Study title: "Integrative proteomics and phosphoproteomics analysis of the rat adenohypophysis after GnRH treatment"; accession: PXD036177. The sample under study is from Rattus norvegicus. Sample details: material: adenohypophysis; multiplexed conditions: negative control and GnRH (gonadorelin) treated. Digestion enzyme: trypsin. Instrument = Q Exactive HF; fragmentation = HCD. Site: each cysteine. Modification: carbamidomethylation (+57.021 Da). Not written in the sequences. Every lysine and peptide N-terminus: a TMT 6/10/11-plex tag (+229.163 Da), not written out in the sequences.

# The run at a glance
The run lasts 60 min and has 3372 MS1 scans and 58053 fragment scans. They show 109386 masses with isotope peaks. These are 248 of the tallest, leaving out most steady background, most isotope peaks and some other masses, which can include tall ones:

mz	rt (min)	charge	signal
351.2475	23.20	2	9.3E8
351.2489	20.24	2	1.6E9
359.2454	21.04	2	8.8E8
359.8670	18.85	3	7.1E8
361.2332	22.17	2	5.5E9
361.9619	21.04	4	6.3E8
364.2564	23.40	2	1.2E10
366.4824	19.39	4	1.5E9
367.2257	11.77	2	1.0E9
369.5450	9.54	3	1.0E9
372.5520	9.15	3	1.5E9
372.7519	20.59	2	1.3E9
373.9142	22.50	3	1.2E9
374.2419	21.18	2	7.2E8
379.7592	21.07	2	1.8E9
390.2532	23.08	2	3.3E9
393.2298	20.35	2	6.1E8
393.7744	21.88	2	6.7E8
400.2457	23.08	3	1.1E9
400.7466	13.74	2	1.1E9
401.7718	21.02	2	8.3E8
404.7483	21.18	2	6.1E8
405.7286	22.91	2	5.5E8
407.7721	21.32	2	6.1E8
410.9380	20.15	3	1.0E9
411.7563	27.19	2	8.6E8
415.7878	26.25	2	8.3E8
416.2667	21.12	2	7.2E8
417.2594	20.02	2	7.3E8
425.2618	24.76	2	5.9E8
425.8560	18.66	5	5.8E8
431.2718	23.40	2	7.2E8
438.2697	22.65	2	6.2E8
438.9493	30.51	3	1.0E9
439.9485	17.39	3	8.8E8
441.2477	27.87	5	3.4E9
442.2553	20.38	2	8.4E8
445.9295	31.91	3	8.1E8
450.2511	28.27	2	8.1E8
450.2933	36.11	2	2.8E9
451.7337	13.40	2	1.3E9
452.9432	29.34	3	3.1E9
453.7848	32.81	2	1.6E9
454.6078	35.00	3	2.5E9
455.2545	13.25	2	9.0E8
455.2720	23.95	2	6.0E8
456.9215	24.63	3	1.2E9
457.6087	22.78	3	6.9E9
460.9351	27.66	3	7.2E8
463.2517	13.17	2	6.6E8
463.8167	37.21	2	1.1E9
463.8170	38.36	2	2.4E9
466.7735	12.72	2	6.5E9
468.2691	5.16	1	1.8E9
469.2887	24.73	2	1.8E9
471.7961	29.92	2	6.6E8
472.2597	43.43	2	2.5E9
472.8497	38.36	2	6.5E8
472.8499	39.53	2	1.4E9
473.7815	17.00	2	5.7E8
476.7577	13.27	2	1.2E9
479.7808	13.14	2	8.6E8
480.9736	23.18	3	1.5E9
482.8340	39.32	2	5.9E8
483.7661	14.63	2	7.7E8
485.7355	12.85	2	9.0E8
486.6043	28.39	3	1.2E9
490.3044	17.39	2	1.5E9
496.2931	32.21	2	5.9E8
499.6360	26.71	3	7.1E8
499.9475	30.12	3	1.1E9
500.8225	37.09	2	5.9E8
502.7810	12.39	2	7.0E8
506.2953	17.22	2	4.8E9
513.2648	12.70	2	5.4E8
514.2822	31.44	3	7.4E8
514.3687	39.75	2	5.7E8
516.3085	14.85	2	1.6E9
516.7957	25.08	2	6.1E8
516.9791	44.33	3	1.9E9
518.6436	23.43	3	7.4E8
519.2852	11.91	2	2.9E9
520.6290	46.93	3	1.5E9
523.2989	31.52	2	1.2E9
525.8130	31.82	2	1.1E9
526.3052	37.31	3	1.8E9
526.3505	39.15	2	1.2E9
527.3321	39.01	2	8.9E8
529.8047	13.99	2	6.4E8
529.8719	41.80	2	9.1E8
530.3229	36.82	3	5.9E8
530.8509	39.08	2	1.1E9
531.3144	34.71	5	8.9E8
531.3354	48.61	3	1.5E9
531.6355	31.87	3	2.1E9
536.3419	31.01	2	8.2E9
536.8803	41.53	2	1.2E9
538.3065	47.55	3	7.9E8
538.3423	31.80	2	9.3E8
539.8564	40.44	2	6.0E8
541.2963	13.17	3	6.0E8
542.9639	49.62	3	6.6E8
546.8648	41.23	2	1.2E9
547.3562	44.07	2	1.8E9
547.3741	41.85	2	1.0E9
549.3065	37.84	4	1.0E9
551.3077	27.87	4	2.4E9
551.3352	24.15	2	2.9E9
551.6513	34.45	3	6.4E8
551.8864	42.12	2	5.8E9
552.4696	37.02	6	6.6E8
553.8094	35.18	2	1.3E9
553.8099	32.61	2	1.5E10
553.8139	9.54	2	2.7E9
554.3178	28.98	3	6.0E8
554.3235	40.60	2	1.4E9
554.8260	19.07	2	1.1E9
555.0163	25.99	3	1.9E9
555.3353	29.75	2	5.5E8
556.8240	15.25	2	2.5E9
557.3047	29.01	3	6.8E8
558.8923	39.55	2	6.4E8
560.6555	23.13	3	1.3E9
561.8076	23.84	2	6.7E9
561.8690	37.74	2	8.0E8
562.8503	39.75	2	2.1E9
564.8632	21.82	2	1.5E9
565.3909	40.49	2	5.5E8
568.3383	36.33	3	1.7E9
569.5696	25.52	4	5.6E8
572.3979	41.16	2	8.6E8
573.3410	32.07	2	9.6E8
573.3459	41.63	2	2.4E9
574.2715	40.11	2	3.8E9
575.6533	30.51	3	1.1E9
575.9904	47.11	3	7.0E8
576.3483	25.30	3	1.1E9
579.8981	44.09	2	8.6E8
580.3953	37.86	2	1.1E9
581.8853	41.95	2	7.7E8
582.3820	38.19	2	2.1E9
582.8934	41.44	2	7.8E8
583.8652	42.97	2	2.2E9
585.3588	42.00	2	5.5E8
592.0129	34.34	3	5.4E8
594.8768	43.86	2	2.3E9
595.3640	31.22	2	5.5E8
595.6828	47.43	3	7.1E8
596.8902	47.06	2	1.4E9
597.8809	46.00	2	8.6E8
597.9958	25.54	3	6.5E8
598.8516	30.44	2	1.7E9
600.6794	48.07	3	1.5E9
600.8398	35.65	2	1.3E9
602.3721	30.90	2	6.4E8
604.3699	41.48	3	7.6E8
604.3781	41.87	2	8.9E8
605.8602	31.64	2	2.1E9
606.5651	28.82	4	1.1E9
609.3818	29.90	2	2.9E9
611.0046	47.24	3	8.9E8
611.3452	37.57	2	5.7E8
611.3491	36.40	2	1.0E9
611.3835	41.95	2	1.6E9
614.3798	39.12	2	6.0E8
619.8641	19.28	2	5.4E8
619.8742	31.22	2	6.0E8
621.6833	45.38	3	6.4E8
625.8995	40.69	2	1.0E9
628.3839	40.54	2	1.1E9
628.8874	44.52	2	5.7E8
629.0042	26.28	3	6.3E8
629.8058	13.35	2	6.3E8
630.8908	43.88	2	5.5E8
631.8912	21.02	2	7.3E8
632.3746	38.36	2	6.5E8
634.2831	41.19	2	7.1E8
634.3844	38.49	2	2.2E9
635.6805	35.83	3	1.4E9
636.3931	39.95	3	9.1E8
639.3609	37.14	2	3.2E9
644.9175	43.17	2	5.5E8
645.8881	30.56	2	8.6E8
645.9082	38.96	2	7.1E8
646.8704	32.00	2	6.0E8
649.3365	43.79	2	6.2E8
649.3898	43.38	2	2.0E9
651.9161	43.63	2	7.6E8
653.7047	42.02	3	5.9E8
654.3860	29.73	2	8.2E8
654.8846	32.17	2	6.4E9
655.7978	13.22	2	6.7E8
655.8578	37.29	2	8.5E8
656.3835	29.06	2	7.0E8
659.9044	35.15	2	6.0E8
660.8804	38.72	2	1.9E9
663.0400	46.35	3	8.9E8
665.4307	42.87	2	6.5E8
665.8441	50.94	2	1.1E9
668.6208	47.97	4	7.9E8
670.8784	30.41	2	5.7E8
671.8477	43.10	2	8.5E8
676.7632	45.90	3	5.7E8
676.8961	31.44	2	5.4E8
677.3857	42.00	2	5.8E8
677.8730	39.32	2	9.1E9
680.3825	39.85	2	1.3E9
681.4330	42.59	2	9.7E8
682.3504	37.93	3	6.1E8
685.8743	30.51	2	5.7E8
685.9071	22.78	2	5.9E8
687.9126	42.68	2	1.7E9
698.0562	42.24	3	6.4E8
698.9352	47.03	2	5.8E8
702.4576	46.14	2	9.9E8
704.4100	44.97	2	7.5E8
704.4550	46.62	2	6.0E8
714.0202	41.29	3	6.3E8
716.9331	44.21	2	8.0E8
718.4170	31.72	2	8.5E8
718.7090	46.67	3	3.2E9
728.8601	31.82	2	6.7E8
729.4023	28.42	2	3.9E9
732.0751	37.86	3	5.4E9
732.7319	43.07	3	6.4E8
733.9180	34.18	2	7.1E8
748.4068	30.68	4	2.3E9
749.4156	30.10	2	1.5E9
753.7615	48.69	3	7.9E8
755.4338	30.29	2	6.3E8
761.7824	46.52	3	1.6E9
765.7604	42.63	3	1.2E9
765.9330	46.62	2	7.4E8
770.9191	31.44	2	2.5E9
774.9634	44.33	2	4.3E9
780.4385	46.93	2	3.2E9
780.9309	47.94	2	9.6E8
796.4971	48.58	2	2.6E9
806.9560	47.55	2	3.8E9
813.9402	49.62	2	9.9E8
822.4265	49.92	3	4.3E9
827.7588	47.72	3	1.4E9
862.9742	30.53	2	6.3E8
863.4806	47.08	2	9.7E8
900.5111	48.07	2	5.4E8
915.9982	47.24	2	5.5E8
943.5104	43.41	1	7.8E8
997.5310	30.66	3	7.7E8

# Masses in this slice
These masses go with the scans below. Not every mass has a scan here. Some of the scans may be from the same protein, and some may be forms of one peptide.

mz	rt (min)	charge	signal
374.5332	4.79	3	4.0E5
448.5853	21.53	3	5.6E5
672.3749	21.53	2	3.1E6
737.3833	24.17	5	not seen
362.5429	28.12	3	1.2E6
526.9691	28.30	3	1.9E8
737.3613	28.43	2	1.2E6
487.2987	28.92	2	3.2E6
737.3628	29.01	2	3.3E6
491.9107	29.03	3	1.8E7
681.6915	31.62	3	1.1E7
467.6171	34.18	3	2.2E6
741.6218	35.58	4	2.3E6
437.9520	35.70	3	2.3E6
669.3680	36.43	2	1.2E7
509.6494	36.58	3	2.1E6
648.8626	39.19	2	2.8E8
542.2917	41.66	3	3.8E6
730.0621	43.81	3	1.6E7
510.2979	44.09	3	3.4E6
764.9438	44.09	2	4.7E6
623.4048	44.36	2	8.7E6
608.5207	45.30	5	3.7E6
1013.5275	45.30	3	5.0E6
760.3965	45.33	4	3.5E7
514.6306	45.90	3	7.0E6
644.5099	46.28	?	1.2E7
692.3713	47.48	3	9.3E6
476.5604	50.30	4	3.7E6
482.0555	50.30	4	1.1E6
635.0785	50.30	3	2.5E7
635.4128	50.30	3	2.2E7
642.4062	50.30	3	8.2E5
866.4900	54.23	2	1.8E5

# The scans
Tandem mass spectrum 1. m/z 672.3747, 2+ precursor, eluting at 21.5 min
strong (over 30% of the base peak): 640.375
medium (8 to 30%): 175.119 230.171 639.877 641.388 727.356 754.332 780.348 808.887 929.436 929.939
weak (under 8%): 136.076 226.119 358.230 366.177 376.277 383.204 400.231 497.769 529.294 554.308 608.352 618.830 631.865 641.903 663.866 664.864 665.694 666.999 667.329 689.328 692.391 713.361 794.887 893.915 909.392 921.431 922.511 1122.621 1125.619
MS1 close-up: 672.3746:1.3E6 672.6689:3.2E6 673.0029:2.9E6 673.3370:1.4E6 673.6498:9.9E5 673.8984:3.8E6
Sequence: QTNFM(+15.99)TK
Probability correct: 0.90
Protein: Tyrosine--tRNA ligase, cytoplasmic (Yars1, Q4KM49)
Peak identities: 376.277 -> y1+; 358.230 -> b1+; 640.375 -> prec-CH4SO++; 663.866 -> prec-NH3++; 230.171 -> cleaved tag

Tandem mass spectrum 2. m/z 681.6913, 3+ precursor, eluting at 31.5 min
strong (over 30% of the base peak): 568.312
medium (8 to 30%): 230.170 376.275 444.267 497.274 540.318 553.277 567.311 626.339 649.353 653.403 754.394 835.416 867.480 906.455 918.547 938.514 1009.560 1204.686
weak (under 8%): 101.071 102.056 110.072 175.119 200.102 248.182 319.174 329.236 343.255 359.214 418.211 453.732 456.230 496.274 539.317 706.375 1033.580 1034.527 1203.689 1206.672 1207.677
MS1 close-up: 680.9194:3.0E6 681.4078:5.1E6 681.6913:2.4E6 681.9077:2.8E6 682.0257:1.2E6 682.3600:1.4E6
Sequence: FGSQGEAQAAIQGLHGSR
Probability correct: 0.99
Protein: CUGBP, Elav-like family member 6 (Celf6, A0A8I6GE07)
Peak identities: 175.119 -> y1+; 319.174 -> y3+; 456.230 -> y4+; 626.339 -> y6+; 754.394 -> y7+; 867.480 -> y8+; 938.514 -> y9+; 1009.560 -> y10+; 649.353 -> b4+; 706.375 -> b5+; 835.416 -> b6+; 906.455 -> b7+; 496.274 -> y10-H2O++; 101.071 -> imm(Q); 102.056 -> imm(E); 110.072 -> imm(H); 230.170 -> cleaved tag

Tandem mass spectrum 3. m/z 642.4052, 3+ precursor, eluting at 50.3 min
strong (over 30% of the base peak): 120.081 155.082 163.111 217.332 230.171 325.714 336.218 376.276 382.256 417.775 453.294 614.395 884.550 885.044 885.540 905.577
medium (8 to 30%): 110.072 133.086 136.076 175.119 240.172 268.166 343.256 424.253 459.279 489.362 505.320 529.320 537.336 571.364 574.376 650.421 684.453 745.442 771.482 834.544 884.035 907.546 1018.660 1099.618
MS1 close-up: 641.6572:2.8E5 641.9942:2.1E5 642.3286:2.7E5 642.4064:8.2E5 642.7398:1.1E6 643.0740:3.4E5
Sequence: GHLLLAAIPGLLEK plus a sodium ion in place of a proton (+21.982 Da), site not determined
Probability correct: 0.90
Protein: TAP binding protein (Tapbp, A0ABK0LGP5)
Peak identities: 376.276 -> y1+; 907.546 -> y6+; 424.253 -> b2+; 537.336 -> b3+; 650.421 -> b4+; 325.714 -> b4++; 382.256 -> b5++; 834.544 -> b6+; 417.775 -> b6++; 905.577 -> b7+; 453.294 -> b7++; 1018.660 -> b8+; 268.166 -> IPG internal; 110.072 -> imm(H); 230.171 -> cleaved tag

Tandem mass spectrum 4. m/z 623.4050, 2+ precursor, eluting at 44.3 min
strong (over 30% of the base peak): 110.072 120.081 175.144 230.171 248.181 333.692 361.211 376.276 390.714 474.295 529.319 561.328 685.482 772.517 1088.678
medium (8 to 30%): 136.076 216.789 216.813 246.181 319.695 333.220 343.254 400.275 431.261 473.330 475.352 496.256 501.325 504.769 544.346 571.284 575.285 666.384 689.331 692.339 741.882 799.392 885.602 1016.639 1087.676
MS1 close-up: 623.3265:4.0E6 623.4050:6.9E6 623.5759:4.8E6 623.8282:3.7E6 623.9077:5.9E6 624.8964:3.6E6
Sequence: MLSPLVK
Probability correct: 0.99
Protein: Phosphopantothenate--cysteine ligase (Ppcs, D4A6X7)
Peak identities: 376.276 -> y1+; 685.482 -> y4+; 772.517 -> y5+; 885.602 -> y6+; 361.211 -> b1+; 474.295 -> b2+; 561.328 -> b3+; 333.220 -> a1+; 230.171 -> cleaved tag

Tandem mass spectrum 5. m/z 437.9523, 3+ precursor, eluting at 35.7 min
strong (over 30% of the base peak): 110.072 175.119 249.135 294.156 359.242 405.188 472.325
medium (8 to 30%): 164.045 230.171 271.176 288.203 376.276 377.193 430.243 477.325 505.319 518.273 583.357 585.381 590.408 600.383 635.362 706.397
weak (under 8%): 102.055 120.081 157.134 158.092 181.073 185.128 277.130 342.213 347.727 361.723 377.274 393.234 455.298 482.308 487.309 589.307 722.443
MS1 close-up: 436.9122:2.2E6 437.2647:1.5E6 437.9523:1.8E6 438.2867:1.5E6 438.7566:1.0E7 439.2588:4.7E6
Sequence: ELLHLTK
Probability correct: 0.90
Protein: WD repeat, SAM and U-box domain-containing protein 1 (Wdsub1, Q5FVN8)
Peak identities: 376.276 -> y1+; 477.325 -> y2+; 590.408 -> y3+; 585.381 -> b3+; 722.443 -> b4+; 361.723 -> b4++; 102.055 -> imm(E); 110.072 -> imm(H); 230.171 -> cleaved tag

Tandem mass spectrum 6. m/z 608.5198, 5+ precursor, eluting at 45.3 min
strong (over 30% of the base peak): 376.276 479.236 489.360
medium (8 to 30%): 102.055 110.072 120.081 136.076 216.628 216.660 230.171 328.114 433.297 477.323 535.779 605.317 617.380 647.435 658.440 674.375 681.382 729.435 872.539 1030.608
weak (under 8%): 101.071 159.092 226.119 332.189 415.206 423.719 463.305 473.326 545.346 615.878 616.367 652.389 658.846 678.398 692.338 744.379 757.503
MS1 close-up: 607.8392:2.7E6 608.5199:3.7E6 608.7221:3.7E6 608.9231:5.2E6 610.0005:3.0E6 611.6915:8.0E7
Sequence: YPDSHQLFVGNLPHDIDENELK
Probability correct: 0.90
Protein: G3BP stress granule assembly factor 2 (G3bp2, A0ABK0L449)
Peak identities: 376.276 -> y1+; 489.360 -> y2+; 605.317 -> b3+; 415.206 -> b5++; 479.236 -> b6++; 535.779 -> b7++; 658.846 -> b9++; 744.379 -> b11++; 101.071 -> imm(Q); 102.055 -> imm(E); 110.072 -> imm(H); 120.081 -> imm(F); 136.076 -> imm(Y); 230.171 -> cleaved tag

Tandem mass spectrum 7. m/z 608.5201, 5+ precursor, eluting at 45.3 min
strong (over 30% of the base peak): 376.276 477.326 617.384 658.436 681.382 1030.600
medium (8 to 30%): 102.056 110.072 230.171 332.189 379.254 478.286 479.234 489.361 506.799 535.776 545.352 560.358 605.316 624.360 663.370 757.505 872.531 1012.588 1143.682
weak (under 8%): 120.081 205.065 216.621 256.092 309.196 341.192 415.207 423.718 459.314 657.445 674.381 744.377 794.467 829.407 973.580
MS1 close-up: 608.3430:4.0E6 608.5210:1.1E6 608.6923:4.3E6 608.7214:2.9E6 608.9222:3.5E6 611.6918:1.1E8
The same precursor as scan 6 and at about the same time. Recurring here: that scan's b3+, b5++, b6++, b7++, b11++, y1+ and y2+.
Sequence: YPDSHQLFVGNLPHDIDENELK
Probability correct: 0.90
Protein: G3BP stress granule assembly factor 2 (G3bp2, A0ABK0L449)
Peak identities: 376.276 -> y1+; 489.361 -> y2+; 605.316 -> b3+; 829.407 -> b5+; 415.207 -> b5++; 479.234 -> b6++; 535.776 -> b7++; 744.377 -> b11++; 102.056 -> imm(E); 110.072 -> imm(H); 120.081 -> imm(F); 230.171 -> cleaved tag

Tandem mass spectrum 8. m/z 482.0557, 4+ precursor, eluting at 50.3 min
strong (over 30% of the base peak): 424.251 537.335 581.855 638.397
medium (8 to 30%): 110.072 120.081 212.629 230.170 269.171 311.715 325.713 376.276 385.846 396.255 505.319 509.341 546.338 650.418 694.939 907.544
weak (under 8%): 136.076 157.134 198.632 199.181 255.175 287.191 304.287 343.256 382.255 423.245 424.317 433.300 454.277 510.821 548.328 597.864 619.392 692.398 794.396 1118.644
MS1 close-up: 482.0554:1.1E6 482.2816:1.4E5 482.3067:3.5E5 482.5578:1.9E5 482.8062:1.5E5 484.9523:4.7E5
Same neutral mass and time as scan 3, whose b2+, b3+, b4+, b4++, b5++ and y6+ are here too. So it is probably the same peptide, although on its own this scan gives no match.
Sequence: unidentified

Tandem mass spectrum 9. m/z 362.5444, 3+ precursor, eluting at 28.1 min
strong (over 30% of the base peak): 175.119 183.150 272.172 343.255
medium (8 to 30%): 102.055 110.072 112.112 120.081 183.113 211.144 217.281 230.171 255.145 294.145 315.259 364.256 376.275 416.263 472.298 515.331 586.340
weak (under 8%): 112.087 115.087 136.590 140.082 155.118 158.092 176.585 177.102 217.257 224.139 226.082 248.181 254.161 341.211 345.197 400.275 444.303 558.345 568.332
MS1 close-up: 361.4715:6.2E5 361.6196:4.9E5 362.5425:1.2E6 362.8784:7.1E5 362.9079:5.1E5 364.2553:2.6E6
Sequence: IENLDPR
Probability correct: 0.90
Protein: Family with sequence similarity 120 member A (Fam120a, D4AB03)
Peak identities: 175.119 -> y1+; 272.172 -> y2+; 136.590 -> y2++; 343.255 -> b1+; 472.298 -> b2+; 586.340 -> b3+; 158.092 -> y1-NH3+; 254.161 -> y2-H2O+; 255.145 -> y2-NH3+; 568.332 -> b3-H2O+; 315.259 -> a1+; 444.303 -> a2+; 558.345 -> a3+; 102.055 -> imm(E); 112.087 -> imm(R-NH3); 230.171 -> cleaved tag

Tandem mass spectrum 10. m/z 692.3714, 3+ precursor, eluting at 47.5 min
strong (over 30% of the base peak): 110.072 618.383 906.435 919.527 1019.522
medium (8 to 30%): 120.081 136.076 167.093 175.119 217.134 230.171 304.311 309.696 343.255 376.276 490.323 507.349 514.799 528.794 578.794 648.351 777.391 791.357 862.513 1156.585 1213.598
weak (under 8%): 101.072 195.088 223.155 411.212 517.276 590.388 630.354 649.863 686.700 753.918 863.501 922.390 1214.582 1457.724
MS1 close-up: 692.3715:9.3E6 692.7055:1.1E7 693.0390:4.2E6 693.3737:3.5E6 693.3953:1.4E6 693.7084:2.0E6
Sequence: LFQPFGHIEECTVLR
Probability correct: 0.99
Protein: CUGBP, Elav-like family member 6 (Celf6, A0A8I6GE07)
Peak identities: 175.119 -> y1+; 648.351 -> y5+; 777.391 -> y6+; 906.435 -> y7+; 1019.522 -> y8+; 1156.585 -> y9+; 578.794 -> y9++; 1213.598 -> y10+; 1457.724 -> y12+; 343.255 -> b1+; 490.323 -> b2+; 618.383 -> b3+; 862.513 -> b5+; 919.527 -> b6+; 528.794 -> b7++; 649.863 -> b9++; 590.388 -> a3+; 686.700 -> prec-NH3+++; 167.093 -> GH-CO internal; 195.088 -> GH internal; 101.072 -> imm(Q); 110.072 -> imm(H); 120.081 -> imm(F); 230.171 -> cleaved tag

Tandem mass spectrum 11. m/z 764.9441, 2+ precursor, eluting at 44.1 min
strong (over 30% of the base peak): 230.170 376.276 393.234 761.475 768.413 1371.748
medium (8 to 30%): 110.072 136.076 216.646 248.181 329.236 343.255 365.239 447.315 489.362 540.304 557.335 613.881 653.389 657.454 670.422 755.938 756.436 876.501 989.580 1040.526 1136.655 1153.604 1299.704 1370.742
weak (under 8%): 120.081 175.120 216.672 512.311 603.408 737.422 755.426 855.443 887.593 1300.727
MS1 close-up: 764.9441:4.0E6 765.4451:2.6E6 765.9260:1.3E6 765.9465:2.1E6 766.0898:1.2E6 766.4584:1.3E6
Sequence: YFIDSANLK
Probability correct: 0.99
Protein: Zinc finger protein 593 (Zfp593, F7FMG9)
Peak identities: 376.276 -> y1+; 489.362 -> y2+; 603.408 -> y3+; 761.475 -> y5+; 876.501 -> y6+; 989.580 -> y7+; 1136.655 -> y8+; 393.234 -> b1+; 540.304 -> b2+; 653.389 -> b3+; 768.413 -> b4+; 855.443 -> b5+; 1040.526 -> b7+; 1153.604 -> b8+; 365.239 -> a1+; 512.311 -> a2+; 755.938 -> prec-H2O++; 756.436 -> prec-NH3++; 120.081 -> imm(F); 136.076 -> imm(Y); 230.170 -> cleaved tag

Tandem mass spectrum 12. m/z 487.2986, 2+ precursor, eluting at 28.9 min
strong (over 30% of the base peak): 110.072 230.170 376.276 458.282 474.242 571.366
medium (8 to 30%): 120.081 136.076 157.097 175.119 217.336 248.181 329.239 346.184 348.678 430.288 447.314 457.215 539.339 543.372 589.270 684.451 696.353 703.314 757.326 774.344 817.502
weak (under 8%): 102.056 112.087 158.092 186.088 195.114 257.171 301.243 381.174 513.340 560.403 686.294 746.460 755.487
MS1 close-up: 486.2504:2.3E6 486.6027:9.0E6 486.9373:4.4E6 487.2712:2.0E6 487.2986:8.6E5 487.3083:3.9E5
Sequence: unidentified
Some peaks fit a peptide that may have been co-isolated: VEIIANDQGNR (3+, m/z 486.60): 175.119 -> y1+; 346.184 -> y3+; 458.282 -> b2+; 474.242 -> y4+; 571.366 -> b3+; 589.270 -> y5+; 684.451 -> b4+; 703.314 -> y6+; 755.487 -> b5+; 774.344 -> y7+

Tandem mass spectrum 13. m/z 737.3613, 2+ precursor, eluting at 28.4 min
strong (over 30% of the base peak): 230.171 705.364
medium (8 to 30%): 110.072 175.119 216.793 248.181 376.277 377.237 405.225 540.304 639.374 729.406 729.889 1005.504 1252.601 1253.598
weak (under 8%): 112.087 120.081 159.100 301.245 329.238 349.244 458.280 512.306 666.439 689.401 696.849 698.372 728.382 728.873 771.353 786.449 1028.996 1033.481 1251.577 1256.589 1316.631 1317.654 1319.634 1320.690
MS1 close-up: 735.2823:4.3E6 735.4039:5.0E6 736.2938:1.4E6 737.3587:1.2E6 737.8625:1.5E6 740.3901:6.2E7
Sequence: FYVHNDM(+15.99)FR
Probability correct: 0.99
Protein: G3BP stress granule assembly factor 2 (G3bp2, A0ABK0L449)
Peak identities: 175.119 -> y1+; 377.237 -> b1+; 540.304 -> b2+; 639.374 -> b3+; 1005.504 -> b6+; 405.225 -> y3-CH4SO+; 771.353 -> y6-CH4SO+; 1033.481 -> y8-CH4SO+; 349.244 -> a1+; 512.306 -> a2+; 705.364 -> prec-CH4SO++; 110.072 -> imm(H); 112.087 -> imm(R-NH3); 120.081 -> imm(F); 230.171 -> cleaved tag

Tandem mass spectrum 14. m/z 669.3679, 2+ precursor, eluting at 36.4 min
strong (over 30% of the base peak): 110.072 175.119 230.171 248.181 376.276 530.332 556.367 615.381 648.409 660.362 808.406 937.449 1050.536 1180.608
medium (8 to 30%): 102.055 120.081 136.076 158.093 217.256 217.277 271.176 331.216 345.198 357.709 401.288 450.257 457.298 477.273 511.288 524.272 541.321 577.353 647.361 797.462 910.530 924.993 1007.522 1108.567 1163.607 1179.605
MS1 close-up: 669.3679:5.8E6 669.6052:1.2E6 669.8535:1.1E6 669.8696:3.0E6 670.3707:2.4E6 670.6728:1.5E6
Sequence: TSFQDELIR
Probability correct: 0.99
Protein: Microtubule-associated protein 9 (Map9, D3ZAG3)
Peak identities: 175.119 -> y1+; 401.288 -> y3+; 530.332 -> y4+; 1007.522 -> y8+; 331.216 -> b1+; 808.406 -> b5+; 937.449 -> b6+; 1050.536 -> b7+; 1163.607 -> b8+; 158.093 -> y1-NH3+; 271.176 -> y2-NH3+; 660.362 -> prec-H2O++; 102.055 -> imm(E); 120.081 -> imm(F); 230.171 -> cleaved tag

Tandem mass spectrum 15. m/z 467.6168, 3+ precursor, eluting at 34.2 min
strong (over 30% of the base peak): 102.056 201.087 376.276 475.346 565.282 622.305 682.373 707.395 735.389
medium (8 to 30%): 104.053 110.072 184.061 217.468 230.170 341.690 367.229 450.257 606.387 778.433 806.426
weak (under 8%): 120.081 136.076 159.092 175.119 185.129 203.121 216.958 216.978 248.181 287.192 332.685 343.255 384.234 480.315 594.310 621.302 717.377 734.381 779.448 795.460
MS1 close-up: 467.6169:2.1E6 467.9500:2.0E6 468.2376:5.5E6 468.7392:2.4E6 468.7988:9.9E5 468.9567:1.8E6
Sequence: HLSDIMVK
Probability correct: 0.99
Protein: Fam91a1 protein (Fam91a1, B2RYP3)
Peak identities: 376.276 -> y1+; 475.346 -> y2+; 606.387 -> y3+; 367.229 -> b1+; 480.315 -> b2+; 682.373 -> b4+; 341.690 -> b4++; 795.460 -> b5+; 332.685 -> b4-H2O++; 104.053 -> imm(M); 110.072 -> imm(H); 230.170 -> cleaved tag

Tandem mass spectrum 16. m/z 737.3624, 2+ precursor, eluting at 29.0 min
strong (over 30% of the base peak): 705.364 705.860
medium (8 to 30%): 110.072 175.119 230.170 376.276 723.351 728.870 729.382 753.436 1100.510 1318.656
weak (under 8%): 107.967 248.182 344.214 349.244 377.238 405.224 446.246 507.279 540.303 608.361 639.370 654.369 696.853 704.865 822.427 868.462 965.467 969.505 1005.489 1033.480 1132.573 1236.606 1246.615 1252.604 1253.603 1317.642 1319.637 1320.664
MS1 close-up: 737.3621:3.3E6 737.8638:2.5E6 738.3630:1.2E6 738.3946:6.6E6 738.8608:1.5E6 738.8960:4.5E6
Same precursor as scan 13. Recurring here: scan 13's b1+, b2+, b3+, b6+ and y1+.
Sequence: FYVHNDM(+15.99)FR
Probability correct: 0.90
Protein: G3BP stress granule assembly factor 2 (G3bp2, A0ABK0L449)
Peak identities: 175.119 -> y1+; 377.238 -> b1+; 540.303 -> b2+; 639.370 -> b3+; 1005.489 -> b6+; 405.224 -> y3-CH4SO+; 1033.480 -> y8-CH4SO+; 349.244 -> a1+; 705.364 -> prec-CH4SO++; 110.072 -> imm(H); 230.170 -> cleaved tag

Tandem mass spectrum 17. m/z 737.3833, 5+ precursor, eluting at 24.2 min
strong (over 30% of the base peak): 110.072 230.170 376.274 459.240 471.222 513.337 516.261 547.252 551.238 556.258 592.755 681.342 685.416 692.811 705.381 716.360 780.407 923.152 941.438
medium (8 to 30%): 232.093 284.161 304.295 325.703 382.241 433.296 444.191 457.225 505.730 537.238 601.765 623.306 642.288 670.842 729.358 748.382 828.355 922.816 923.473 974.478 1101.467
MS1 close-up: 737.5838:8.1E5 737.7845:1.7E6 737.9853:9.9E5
Sequence: NSSYVHGGVDASGKPQEAVYGQN(+0.98)DIHHK
Probability correct: 0.40
Lower-ranked matches: NSSYVHGGVDASGKPQ(+0.98)EAVYGQNDIHHK, 0.25; NSSYVHGGVDASGKPQEAVYGQ(+0.98)NDIHHK, 0.10; NSSYVHGGVDASGKPQEAVYGQNDIHHK at M+1, 0.05
Protein: G3BP stress granule assembly factor 2 (G3bp2, A0ABK0L449)
Peak identities (top candidate): 376.274 -> y1+; 513.337 -> y2+; 325.703 -> y3++; 382.241 -> y4++; 922.816 -> y22+++; 681.342 -> b4+; 780.407 -> b5+; 459.240 -> b6++; 974.478 -> b7+; 516.261 -> b8++; 623.306 -> b10++; 748.382 -> b18+++; 110.072 -> imm(H); 230.170 -> cleaved tag; 923.152 -> y22+++ iso1

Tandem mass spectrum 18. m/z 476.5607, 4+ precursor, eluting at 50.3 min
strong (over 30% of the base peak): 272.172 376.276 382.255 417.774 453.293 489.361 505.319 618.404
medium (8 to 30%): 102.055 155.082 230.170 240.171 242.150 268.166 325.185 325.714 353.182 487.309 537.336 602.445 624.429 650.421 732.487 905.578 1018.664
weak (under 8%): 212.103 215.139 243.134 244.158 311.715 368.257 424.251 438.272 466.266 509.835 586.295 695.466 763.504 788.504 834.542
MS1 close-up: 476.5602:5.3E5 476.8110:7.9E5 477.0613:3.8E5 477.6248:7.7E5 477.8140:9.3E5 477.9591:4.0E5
Relative to scan 3, this peptide measures about 21.98 Da lighter. Shared peaks include scan 3's b4++, b5++, b6+, b6++, b7+, b7++, b8+ and y1+.
Sequence: GHLLLAAIPGLLEK
Probability correct: 0.99
Protein: TAP binding protein (Tapbp, A0ABK0LGP5)
Peak identities: 376.276 -> y1+; 505.319 -> y2+; 618.404 -> y3+; 788.504 -> y5+; 424.251 -> b2+; 537.336 -> b3+; 650.421 -> b4+; 325.714 -> b4++; 763.504 -> b5+; 382.255 -> b5++; 834.542 -> b6+; 417.774 -> b6++; 905.578 -> b7+; 453.293 -> b7++; 1018.664 -> b8+; 509.835 -> b8++; 487.309 -> y2-H2O+; 244.158 -> y2-H2O++; 155.082 -> PG internal; 215.139 -> LE-CO internal; 243.134 -> LE internal; 268.166 -> IPG internal; 102.055 -> imm(E); 230.170 -> cleaved tag

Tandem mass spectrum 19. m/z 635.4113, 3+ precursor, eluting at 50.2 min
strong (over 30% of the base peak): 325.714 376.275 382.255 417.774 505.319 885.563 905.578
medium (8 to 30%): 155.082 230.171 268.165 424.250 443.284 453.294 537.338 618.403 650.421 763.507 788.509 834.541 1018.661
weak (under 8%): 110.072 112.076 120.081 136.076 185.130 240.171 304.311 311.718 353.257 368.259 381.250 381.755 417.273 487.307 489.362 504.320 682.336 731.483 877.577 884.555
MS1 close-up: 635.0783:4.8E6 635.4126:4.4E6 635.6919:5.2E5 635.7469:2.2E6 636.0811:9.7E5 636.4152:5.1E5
Sequence: GHLLLAAIPGLLEK at M+1
Probability correct: 0.99
Protein: TAP binding protein (Tapbp, A0ABK0LGP5)
Peak identities: 376.275 -> y1+; 505.319 -> y2+; 618.403 -> y3+; 731.483 -> y4+; 788.509 -> y5+; 885.563 -> y6+; 443.284 -> y6++; 424.250 -> b2+; 537.338 -> b3+; 650.421 -> b4+; 325.714 -> b4++; 763.507 -> b5+; 382.255 -> b5++; 834.541 -> b6+; 417.774 -> b6++; 905.578 -> b7+; 453.294 -> b7++; 1018.661 -> b8+; 487.307 -> y2-H2O+; 877.577 -> a7+; 155.082 -> PG internal; 185.130 -> LA internal; 268.165 -> IPG internal; 381.250 -> IPGL internal; 110.072 -> imm(H); 230.171 -> cleaved tag

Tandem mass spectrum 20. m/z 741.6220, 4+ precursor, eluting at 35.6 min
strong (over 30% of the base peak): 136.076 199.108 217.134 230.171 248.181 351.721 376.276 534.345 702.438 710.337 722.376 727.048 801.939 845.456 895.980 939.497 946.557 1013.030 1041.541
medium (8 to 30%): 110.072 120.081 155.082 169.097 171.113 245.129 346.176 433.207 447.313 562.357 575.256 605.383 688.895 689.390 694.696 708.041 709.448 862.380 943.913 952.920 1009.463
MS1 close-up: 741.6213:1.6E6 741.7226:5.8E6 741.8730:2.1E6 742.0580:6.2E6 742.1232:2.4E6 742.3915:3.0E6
Sequence: YPAGAHAPHCEM(+15.99)SSYIPFPASAK
Probability correct: 0.90
Protein: TAP binding protein (Tapbp, A0ABK0LGP5)
Peak identities: 376.276 -> y1+; 447.313 -> y2+; 534.345 -> y3+; 605.383 -> y4+; 702.438 -> y5+; 351.721 -> y5++; 946.557 -> y7+; 952.920 -> b15++; 1009.463 -> b16++; 862.380 -> b14-H2O++; 943.913 -> b15-H2O++; 110.072 -> imm(H); 120.081 -> imm(F); 136.076 -> imm(Y); 230.171 -> cleaved tag

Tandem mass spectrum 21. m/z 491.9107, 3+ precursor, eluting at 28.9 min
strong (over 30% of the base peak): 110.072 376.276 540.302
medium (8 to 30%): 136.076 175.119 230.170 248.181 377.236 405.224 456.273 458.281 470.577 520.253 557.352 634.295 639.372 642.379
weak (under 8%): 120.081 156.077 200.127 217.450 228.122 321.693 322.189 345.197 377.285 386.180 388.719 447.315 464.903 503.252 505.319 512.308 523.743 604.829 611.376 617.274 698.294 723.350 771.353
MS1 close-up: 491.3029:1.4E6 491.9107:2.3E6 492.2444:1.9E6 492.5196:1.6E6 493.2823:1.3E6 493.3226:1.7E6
The same neutral mass as scan 16, at another charge and at about the same time. The peaks in common include that scan's b1+, b2+, b3+ and y1+.
Sequence: FYVHNDM(+15.99)FR
Probability correct: 0.99
Protein: G3BP stress granule assembly factor 2 (G3bp2, A0ABK0L449)
Peak identities: 175.119 -> y1+; 322.189 -> y2+; 698.294 -> y5+; 377.236 -> b1+; 540.302 -> b2+; 639.372 -> b3+; 388.719 -> b4++; 503.252 -> b6++; 405.224 -> y3-CH4SO+; 520.253 -> y4-CH4SO+; 634.295 -> y5-CH4SO+; 771.353 -> y6-CH4SO+; 512.308 -> a2+; 611.376 -> a3+; 470.577 -> prec-CH4SO+++; 110.072 -> imm(H); 120.081 -> imm(F); 136.076 -> imm(Y); 230.170 -> cleaved tag

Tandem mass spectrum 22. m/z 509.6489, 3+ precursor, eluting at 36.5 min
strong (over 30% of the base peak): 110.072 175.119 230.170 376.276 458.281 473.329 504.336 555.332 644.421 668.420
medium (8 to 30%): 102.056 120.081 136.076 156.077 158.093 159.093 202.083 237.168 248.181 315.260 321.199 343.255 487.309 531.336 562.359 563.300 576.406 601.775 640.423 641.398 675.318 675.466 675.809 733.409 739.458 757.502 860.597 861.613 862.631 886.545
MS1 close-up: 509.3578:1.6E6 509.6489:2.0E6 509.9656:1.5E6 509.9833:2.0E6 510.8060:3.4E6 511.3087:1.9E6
Sequence: ITSLIEHQK
Probability correct: 0.99
Protein: Zinc finger protein 307 (Zkscan3, Q5FVP7)
Peak identities: 376.276 -> y1+; 504.336 -> y2+; 641.398 -> y3+; 321.199 -> y3++; 343.255 -> b1+; 531.336 -> b3+; 644.421 -> b4+; 757.502 -> b5+; 886.545 -> b6+; 487.309 -> y2-NH3+; 315.260 -> a1+; 102.056 -> imm(E); 110.072 -> imm(H); 230.170 -> cleaved tag

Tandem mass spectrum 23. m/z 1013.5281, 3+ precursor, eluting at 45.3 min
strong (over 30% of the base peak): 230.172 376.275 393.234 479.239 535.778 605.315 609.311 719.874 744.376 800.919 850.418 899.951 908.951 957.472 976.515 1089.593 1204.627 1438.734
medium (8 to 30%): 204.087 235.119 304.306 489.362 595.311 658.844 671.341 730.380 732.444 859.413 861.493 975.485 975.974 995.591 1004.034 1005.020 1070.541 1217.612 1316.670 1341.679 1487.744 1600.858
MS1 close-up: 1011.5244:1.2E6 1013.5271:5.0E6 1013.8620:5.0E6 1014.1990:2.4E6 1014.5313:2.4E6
Same neutral mass as scan 6, at another charge and at about the same time. Shared peaks include scan 6's b3+, b6++, b7++, b9++, b11++, y1+ and y2+.
Sequence: YPDSHQLFVGNLPHDIDENELK
Probability correct: 0.99
Protein: G3BP stress granule assembly factor 2 (G3bp2, A0ABK0L449)
Peak identities: 376.275 -> y1+; 489.362 -> y2+; 732.444 -> y4+; 861.493 -> y5+; 976.515 -> y6+; 1089.593 -> y7+; 1204.627 -> y8+; 1341.679 -> y9+; 671.341 -> y9++; 1438.734 -> y10+; 719.874 -> y10++; 393.234 -> b1+; 605.315 -> b3+; 957.472 -> b6+; 479.239 -> b6++; 1070.541 -> b7+; 535.778 -> b7++; 1217.612 -> b8+; 609.311 -> b8++; 1316.670 -> b9+; 658.844 -> b9++; 1487.744 -> b11+; 744.376 -> b11++; 1600.858 -> b12+; 800.919 -> b12++; 975.485 -> b15++; 235.119 -> PH internal; 230.172 -> cleaved tag

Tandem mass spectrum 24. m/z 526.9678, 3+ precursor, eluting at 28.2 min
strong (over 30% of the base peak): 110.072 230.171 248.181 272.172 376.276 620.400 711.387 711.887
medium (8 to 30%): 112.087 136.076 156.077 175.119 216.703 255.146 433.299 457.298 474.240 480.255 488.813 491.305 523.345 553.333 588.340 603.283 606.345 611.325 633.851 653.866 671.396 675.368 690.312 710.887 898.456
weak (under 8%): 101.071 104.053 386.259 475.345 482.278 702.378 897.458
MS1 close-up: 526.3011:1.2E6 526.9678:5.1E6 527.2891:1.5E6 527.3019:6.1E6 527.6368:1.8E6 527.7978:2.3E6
Sequence: EDESIRPFK
Probability correct: 0.99
Protein: Epoxide hydrolase 1 (Ephx1, P07687)
Peak identities: 376.276 -> y1+; 523.345 -> y2+; 620.400 -> y3+; 488.813 -> y6++; 553.333 -> y7++; 474.240 -> b2+; 603.283 -> b3+; 690.312 -> b4+; 480.255 -> b6++; 112.087 -> imm(R-NH3); 230.171 -> cleaved tag

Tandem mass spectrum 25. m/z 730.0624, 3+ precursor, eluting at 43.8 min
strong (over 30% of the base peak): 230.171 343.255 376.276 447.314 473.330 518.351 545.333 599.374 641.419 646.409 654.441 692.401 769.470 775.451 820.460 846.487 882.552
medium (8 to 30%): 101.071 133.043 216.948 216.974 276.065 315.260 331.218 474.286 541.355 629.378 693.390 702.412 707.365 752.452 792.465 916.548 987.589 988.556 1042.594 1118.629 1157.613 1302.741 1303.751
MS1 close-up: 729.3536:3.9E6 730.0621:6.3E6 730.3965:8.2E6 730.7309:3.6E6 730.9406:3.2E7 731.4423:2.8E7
Sequence: TPLIDLCDGQAEQAAK
Probability correct: 0.99
Protein: Family with sequence similarity 120 member A (Fam120a, D4AB03)
Peak identities: 376.276 -> y1+; 447.314 -> y2+; 518.351 -> y3+; 646.409 -> y4+; 775.451 -> y5+; 846.487 -> y6+; 331.218 -> b1+; 541.355 -> b3+; 654.441 -> b4+; 769.470 -> b5+; 882.552 -> b6+; 1157.613 -> b8+; 629.378 -> y4-NH3+; 276.065 -> CD internal; 101.071 -> imm(Q); 133.043 -> imm(C(cam)); 230.171 -> cleaved tag
Likely interfering peptide: LMAFQPAPK (2+, m/z 730.94): 473.330 -> y2+; 545.333 -> b3+; 641.419 -> y4+; 692.401 -> b4+; 820.460 -> b5+; 916.548 -> y6+; 987.589 -> y7+; 988.556 -> b7+; 1118.629 -> y8+

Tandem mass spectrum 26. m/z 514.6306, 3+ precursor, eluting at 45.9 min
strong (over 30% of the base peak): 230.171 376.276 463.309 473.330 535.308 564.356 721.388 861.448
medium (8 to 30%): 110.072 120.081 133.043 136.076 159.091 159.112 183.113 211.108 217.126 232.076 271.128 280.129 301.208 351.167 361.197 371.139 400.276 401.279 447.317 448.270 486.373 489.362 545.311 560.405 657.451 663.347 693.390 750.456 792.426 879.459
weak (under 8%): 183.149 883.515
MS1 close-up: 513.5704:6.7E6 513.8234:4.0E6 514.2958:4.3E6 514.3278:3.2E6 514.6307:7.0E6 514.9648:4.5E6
Sequence: AFSWASVTSK
Probability correct: 0.99
Protein: G3BP stress granule assembly factor 2 (G3bp2, A0ABK0L449)
Peak identities: 376.276 -> y1+; 463.309 -> y2+; 564.356 -> y3+; 750.456 -> y5+; 301.208 -> b1+; 535.308 -> b3+; 721.388 -> b4+; 792.426 -> b5+; 879.459 -> b6+; 861.448 -> b6-H2O+; 693.390 -> a4+; 120.081 -> imm(F); 159.091 -> imm(W); 230.171 -> cleaved tag

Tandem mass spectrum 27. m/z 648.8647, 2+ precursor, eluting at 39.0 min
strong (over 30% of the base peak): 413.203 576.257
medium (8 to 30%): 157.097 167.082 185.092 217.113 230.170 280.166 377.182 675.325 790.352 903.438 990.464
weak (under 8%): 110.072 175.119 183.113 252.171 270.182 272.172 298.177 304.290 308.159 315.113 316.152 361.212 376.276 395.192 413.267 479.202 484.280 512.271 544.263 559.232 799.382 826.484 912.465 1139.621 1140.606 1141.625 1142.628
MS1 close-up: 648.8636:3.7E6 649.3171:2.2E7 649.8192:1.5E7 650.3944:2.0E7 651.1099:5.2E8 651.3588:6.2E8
Sequence: DYYQIIPR
Probability correct: 0.90
Protein: Protein O-glucosyltransferase 1 (Poglut1, G3V9D0)
Peak identities: 175.119 -> y1+; 272.172 -> y2+; 799.382 -> b4+; 912.465 -> b5+; 230.170 -> cleaved tag

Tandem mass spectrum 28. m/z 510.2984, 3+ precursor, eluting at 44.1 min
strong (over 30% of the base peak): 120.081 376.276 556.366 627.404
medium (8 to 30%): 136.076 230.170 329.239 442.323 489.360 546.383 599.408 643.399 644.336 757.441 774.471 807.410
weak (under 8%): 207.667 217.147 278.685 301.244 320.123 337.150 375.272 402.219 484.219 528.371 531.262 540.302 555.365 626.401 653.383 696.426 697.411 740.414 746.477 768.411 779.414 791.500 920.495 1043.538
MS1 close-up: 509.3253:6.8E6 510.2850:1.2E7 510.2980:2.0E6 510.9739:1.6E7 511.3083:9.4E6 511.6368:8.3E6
Same neutral mass as scan 11, at another charge and at about the same time. Recurring here: that scan's b2+, b3+, b4+, y1+ and y2+.
Sequence: YFIDSANLK
Probability correct: 0.98
Protein: Zinc finger protein 593 (Zfp593, F7FMG9)
Peak identities: 376.276 -> y1+; 489.360 -> y2+; 540.302 -> b2+; 653.383 -> b3+; 768.411 -> b4+; 740.414 -> a4+; 120.081 -> imm(F); 136.076 -> imm(Y); 230.170 -> cleaved tag

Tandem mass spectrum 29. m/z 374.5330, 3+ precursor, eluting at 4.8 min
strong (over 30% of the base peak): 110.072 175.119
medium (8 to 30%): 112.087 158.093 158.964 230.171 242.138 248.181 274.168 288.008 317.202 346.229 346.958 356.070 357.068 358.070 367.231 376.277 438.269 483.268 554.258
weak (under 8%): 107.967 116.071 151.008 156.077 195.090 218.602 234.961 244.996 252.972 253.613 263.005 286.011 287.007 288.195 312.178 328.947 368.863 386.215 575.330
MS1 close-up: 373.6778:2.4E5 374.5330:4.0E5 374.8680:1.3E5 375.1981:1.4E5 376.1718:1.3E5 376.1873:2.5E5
Sequence: HAHPAGM(+15.99)R
Probability correct: 0.70
Lower-ranked matches: HAHP(+15.99)AGMR, 0.20
The fragments leave the site open.
Protein: Polymerase delta-interacting protein 3 (Poldip3, A6HT84)
Peak identities (top candidate): 175.119 -> y1+; 367.231 -> b1+; 438.269 -> b2+; 575.330 -> b3+; 158.093 -> y1-NH3+; 386.215 -> y4-CH4SO+; 483.268 -> y5-CH4SO+; 368.863 -> prec-NH3+++; 110.072 -> imm(H); 112.087 -> imm(R-NH3); 230.171 -> cleaved tag

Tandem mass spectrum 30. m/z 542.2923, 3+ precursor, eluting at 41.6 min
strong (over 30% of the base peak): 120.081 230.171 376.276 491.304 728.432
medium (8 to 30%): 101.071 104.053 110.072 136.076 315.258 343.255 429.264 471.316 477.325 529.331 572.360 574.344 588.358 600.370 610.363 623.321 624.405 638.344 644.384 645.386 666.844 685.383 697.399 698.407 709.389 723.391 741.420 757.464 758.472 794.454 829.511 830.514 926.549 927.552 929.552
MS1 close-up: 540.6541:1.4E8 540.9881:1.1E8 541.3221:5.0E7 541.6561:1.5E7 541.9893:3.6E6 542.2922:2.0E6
Sequence: LWAQMQM(+15.99)DK
Probability correct: 0.95
Protein: Ran-binding protein 3 (Ranbp3, A0A8I5ZVI9)
Peak identities: 376.276 -> y1+; 491.304 -> y2+; 638.344 -> y3+; 343.255 -> b1+; 529.331 -> b2+; 600.370 -> b3+; 728.432 -> b4+; 574.344 -> y3-CH4SO+; 315.258 -> a1+; 101.071 -> imm(Q); 104.053 -> imm(M); 230.171 -> cleaved tag

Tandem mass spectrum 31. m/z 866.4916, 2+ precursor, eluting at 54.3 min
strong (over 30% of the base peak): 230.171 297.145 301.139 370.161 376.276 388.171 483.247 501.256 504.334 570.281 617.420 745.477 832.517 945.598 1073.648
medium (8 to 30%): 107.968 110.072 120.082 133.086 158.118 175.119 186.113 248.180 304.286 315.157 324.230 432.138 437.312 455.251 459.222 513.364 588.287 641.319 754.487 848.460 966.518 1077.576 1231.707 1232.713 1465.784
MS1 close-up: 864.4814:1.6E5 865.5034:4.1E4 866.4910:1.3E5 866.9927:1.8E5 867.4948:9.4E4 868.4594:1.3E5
Sequence: unassigned

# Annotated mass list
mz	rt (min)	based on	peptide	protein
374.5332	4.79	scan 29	HAHPAGM(+15.99)R (site uncertain)	Poldip3
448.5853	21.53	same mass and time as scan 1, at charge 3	QTNFM(+15.99)TK	Yars1
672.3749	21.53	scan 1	QTNFM(+15.99)TK	Yars1
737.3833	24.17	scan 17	NSSYVHGGVDASGKPQEAVYGQN(+0.98)DIHHK (modification uncertain)	G3bp2
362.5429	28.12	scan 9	IENLDPR	Fam120a
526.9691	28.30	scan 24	EDESIRPFK	Ephx1
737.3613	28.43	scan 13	FYVHNDM(+15.99)FR	G3bp2
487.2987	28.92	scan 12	not assigned	-
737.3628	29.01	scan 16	FYVHNDM(+15.99)FR	G3bp2
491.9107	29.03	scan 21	FYVHNDM(+15.99)FR	G3bp2
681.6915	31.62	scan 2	FGSQGEAQAAIQGLHGSR	Celf6
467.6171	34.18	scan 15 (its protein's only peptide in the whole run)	HLSDIMVK	Fam91a1 (rests on one peptide)
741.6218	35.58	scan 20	YPAGAHAPHCEM(+15.99)SSYIPFPASAK	Tapbp
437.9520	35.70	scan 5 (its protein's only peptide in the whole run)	ELLHLTK	Wdsub1 (rests on one peptide)
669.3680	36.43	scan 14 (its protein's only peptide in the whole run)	TSFQDELIR	Map9 (rests on one peptide)
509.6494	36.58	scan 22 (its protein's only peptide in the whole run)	ITSLIEHQK	Zkscan3 (rests on one peptide)
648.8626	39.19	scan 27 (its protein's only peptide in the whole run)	DYYQIIPR	Poglut1 (rests on one peptide)
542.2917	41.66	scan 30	LWAQMQM(+15.99)DK	Ranbp3
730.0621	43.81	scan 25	TPLIDLCDGQAEQAAK	Fam120a
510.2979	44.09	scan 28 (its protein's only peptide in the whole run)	YFIDSANLK	Zfp593 (rests on one peptide)
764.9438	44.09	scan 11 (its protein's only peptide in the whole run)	YFIDSANLK	Zfp593 (rests on one peptide)
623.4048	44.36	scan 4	MLSPLVK	Ppcs
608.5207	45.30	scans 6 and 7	YPDSHQLFVGNLPHDIDENELK	G3bp2
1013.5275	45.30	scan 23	YPDSHQLFVGNLPHDIDENELK	G3bp2
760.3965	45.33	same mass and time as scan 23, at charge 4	YPDSHQLFVGNLPHDIDENELK	G3bp2
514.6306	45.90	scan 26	AFSWASVTSK	G3bp2
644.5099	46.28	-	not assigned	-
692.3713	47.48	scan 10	LFQPFGHIEECTVLR	Celf6
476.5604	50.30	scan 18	GHLLLAAIPGLLEK	Tapbp
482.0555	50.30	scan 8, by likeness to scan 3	GHLLLAAIPGLLEK + a sodium ion in place of a proton (+21.982 Da) (site open)	Tapbp
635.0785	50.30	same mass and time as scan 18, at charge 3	GHLLLAAIPGLLEK	Tapbp
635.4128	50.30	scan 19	GHLLLAAIPGLLEK at M+1	Tapbp
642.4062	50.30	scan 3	GHLLLAAIPGLLEK + a sodium ion in place of a proton (+21.982 Da) (site open)	Tapbp
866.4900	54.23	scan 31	not assigned	-

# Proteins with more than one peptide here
- Scans 2 and 10: 2 peptides of CUGBP, Elav-like family member 6 (Celf6, A0A8I6GE07). These scans cover residues 153-167 and 181-198 of its 481 residues.
- Scans 3, 18, 19 and 20: 2 peptides of TAP binding protein (Tapbp, A0ABK0LGP5). These scans cover residues 134-156 and 266-279 of its 515 residues.
- Scans 6, 7, 13, 16, 17, 21, 23 and 26: 4 peptides of G3BP stress granule assembly factor 2 (G3bp2, A0ABK0L449). These scans cover residues 54-81, 141-149, 260-269 and 344-365 of its 499 residues.
- Scans 9 and 25: 2 peptides of Family with sequence similarity 120 member A (Fam120a, D4AB03). These scans cover residues 757-763 and 817-832 of its 1116 residues.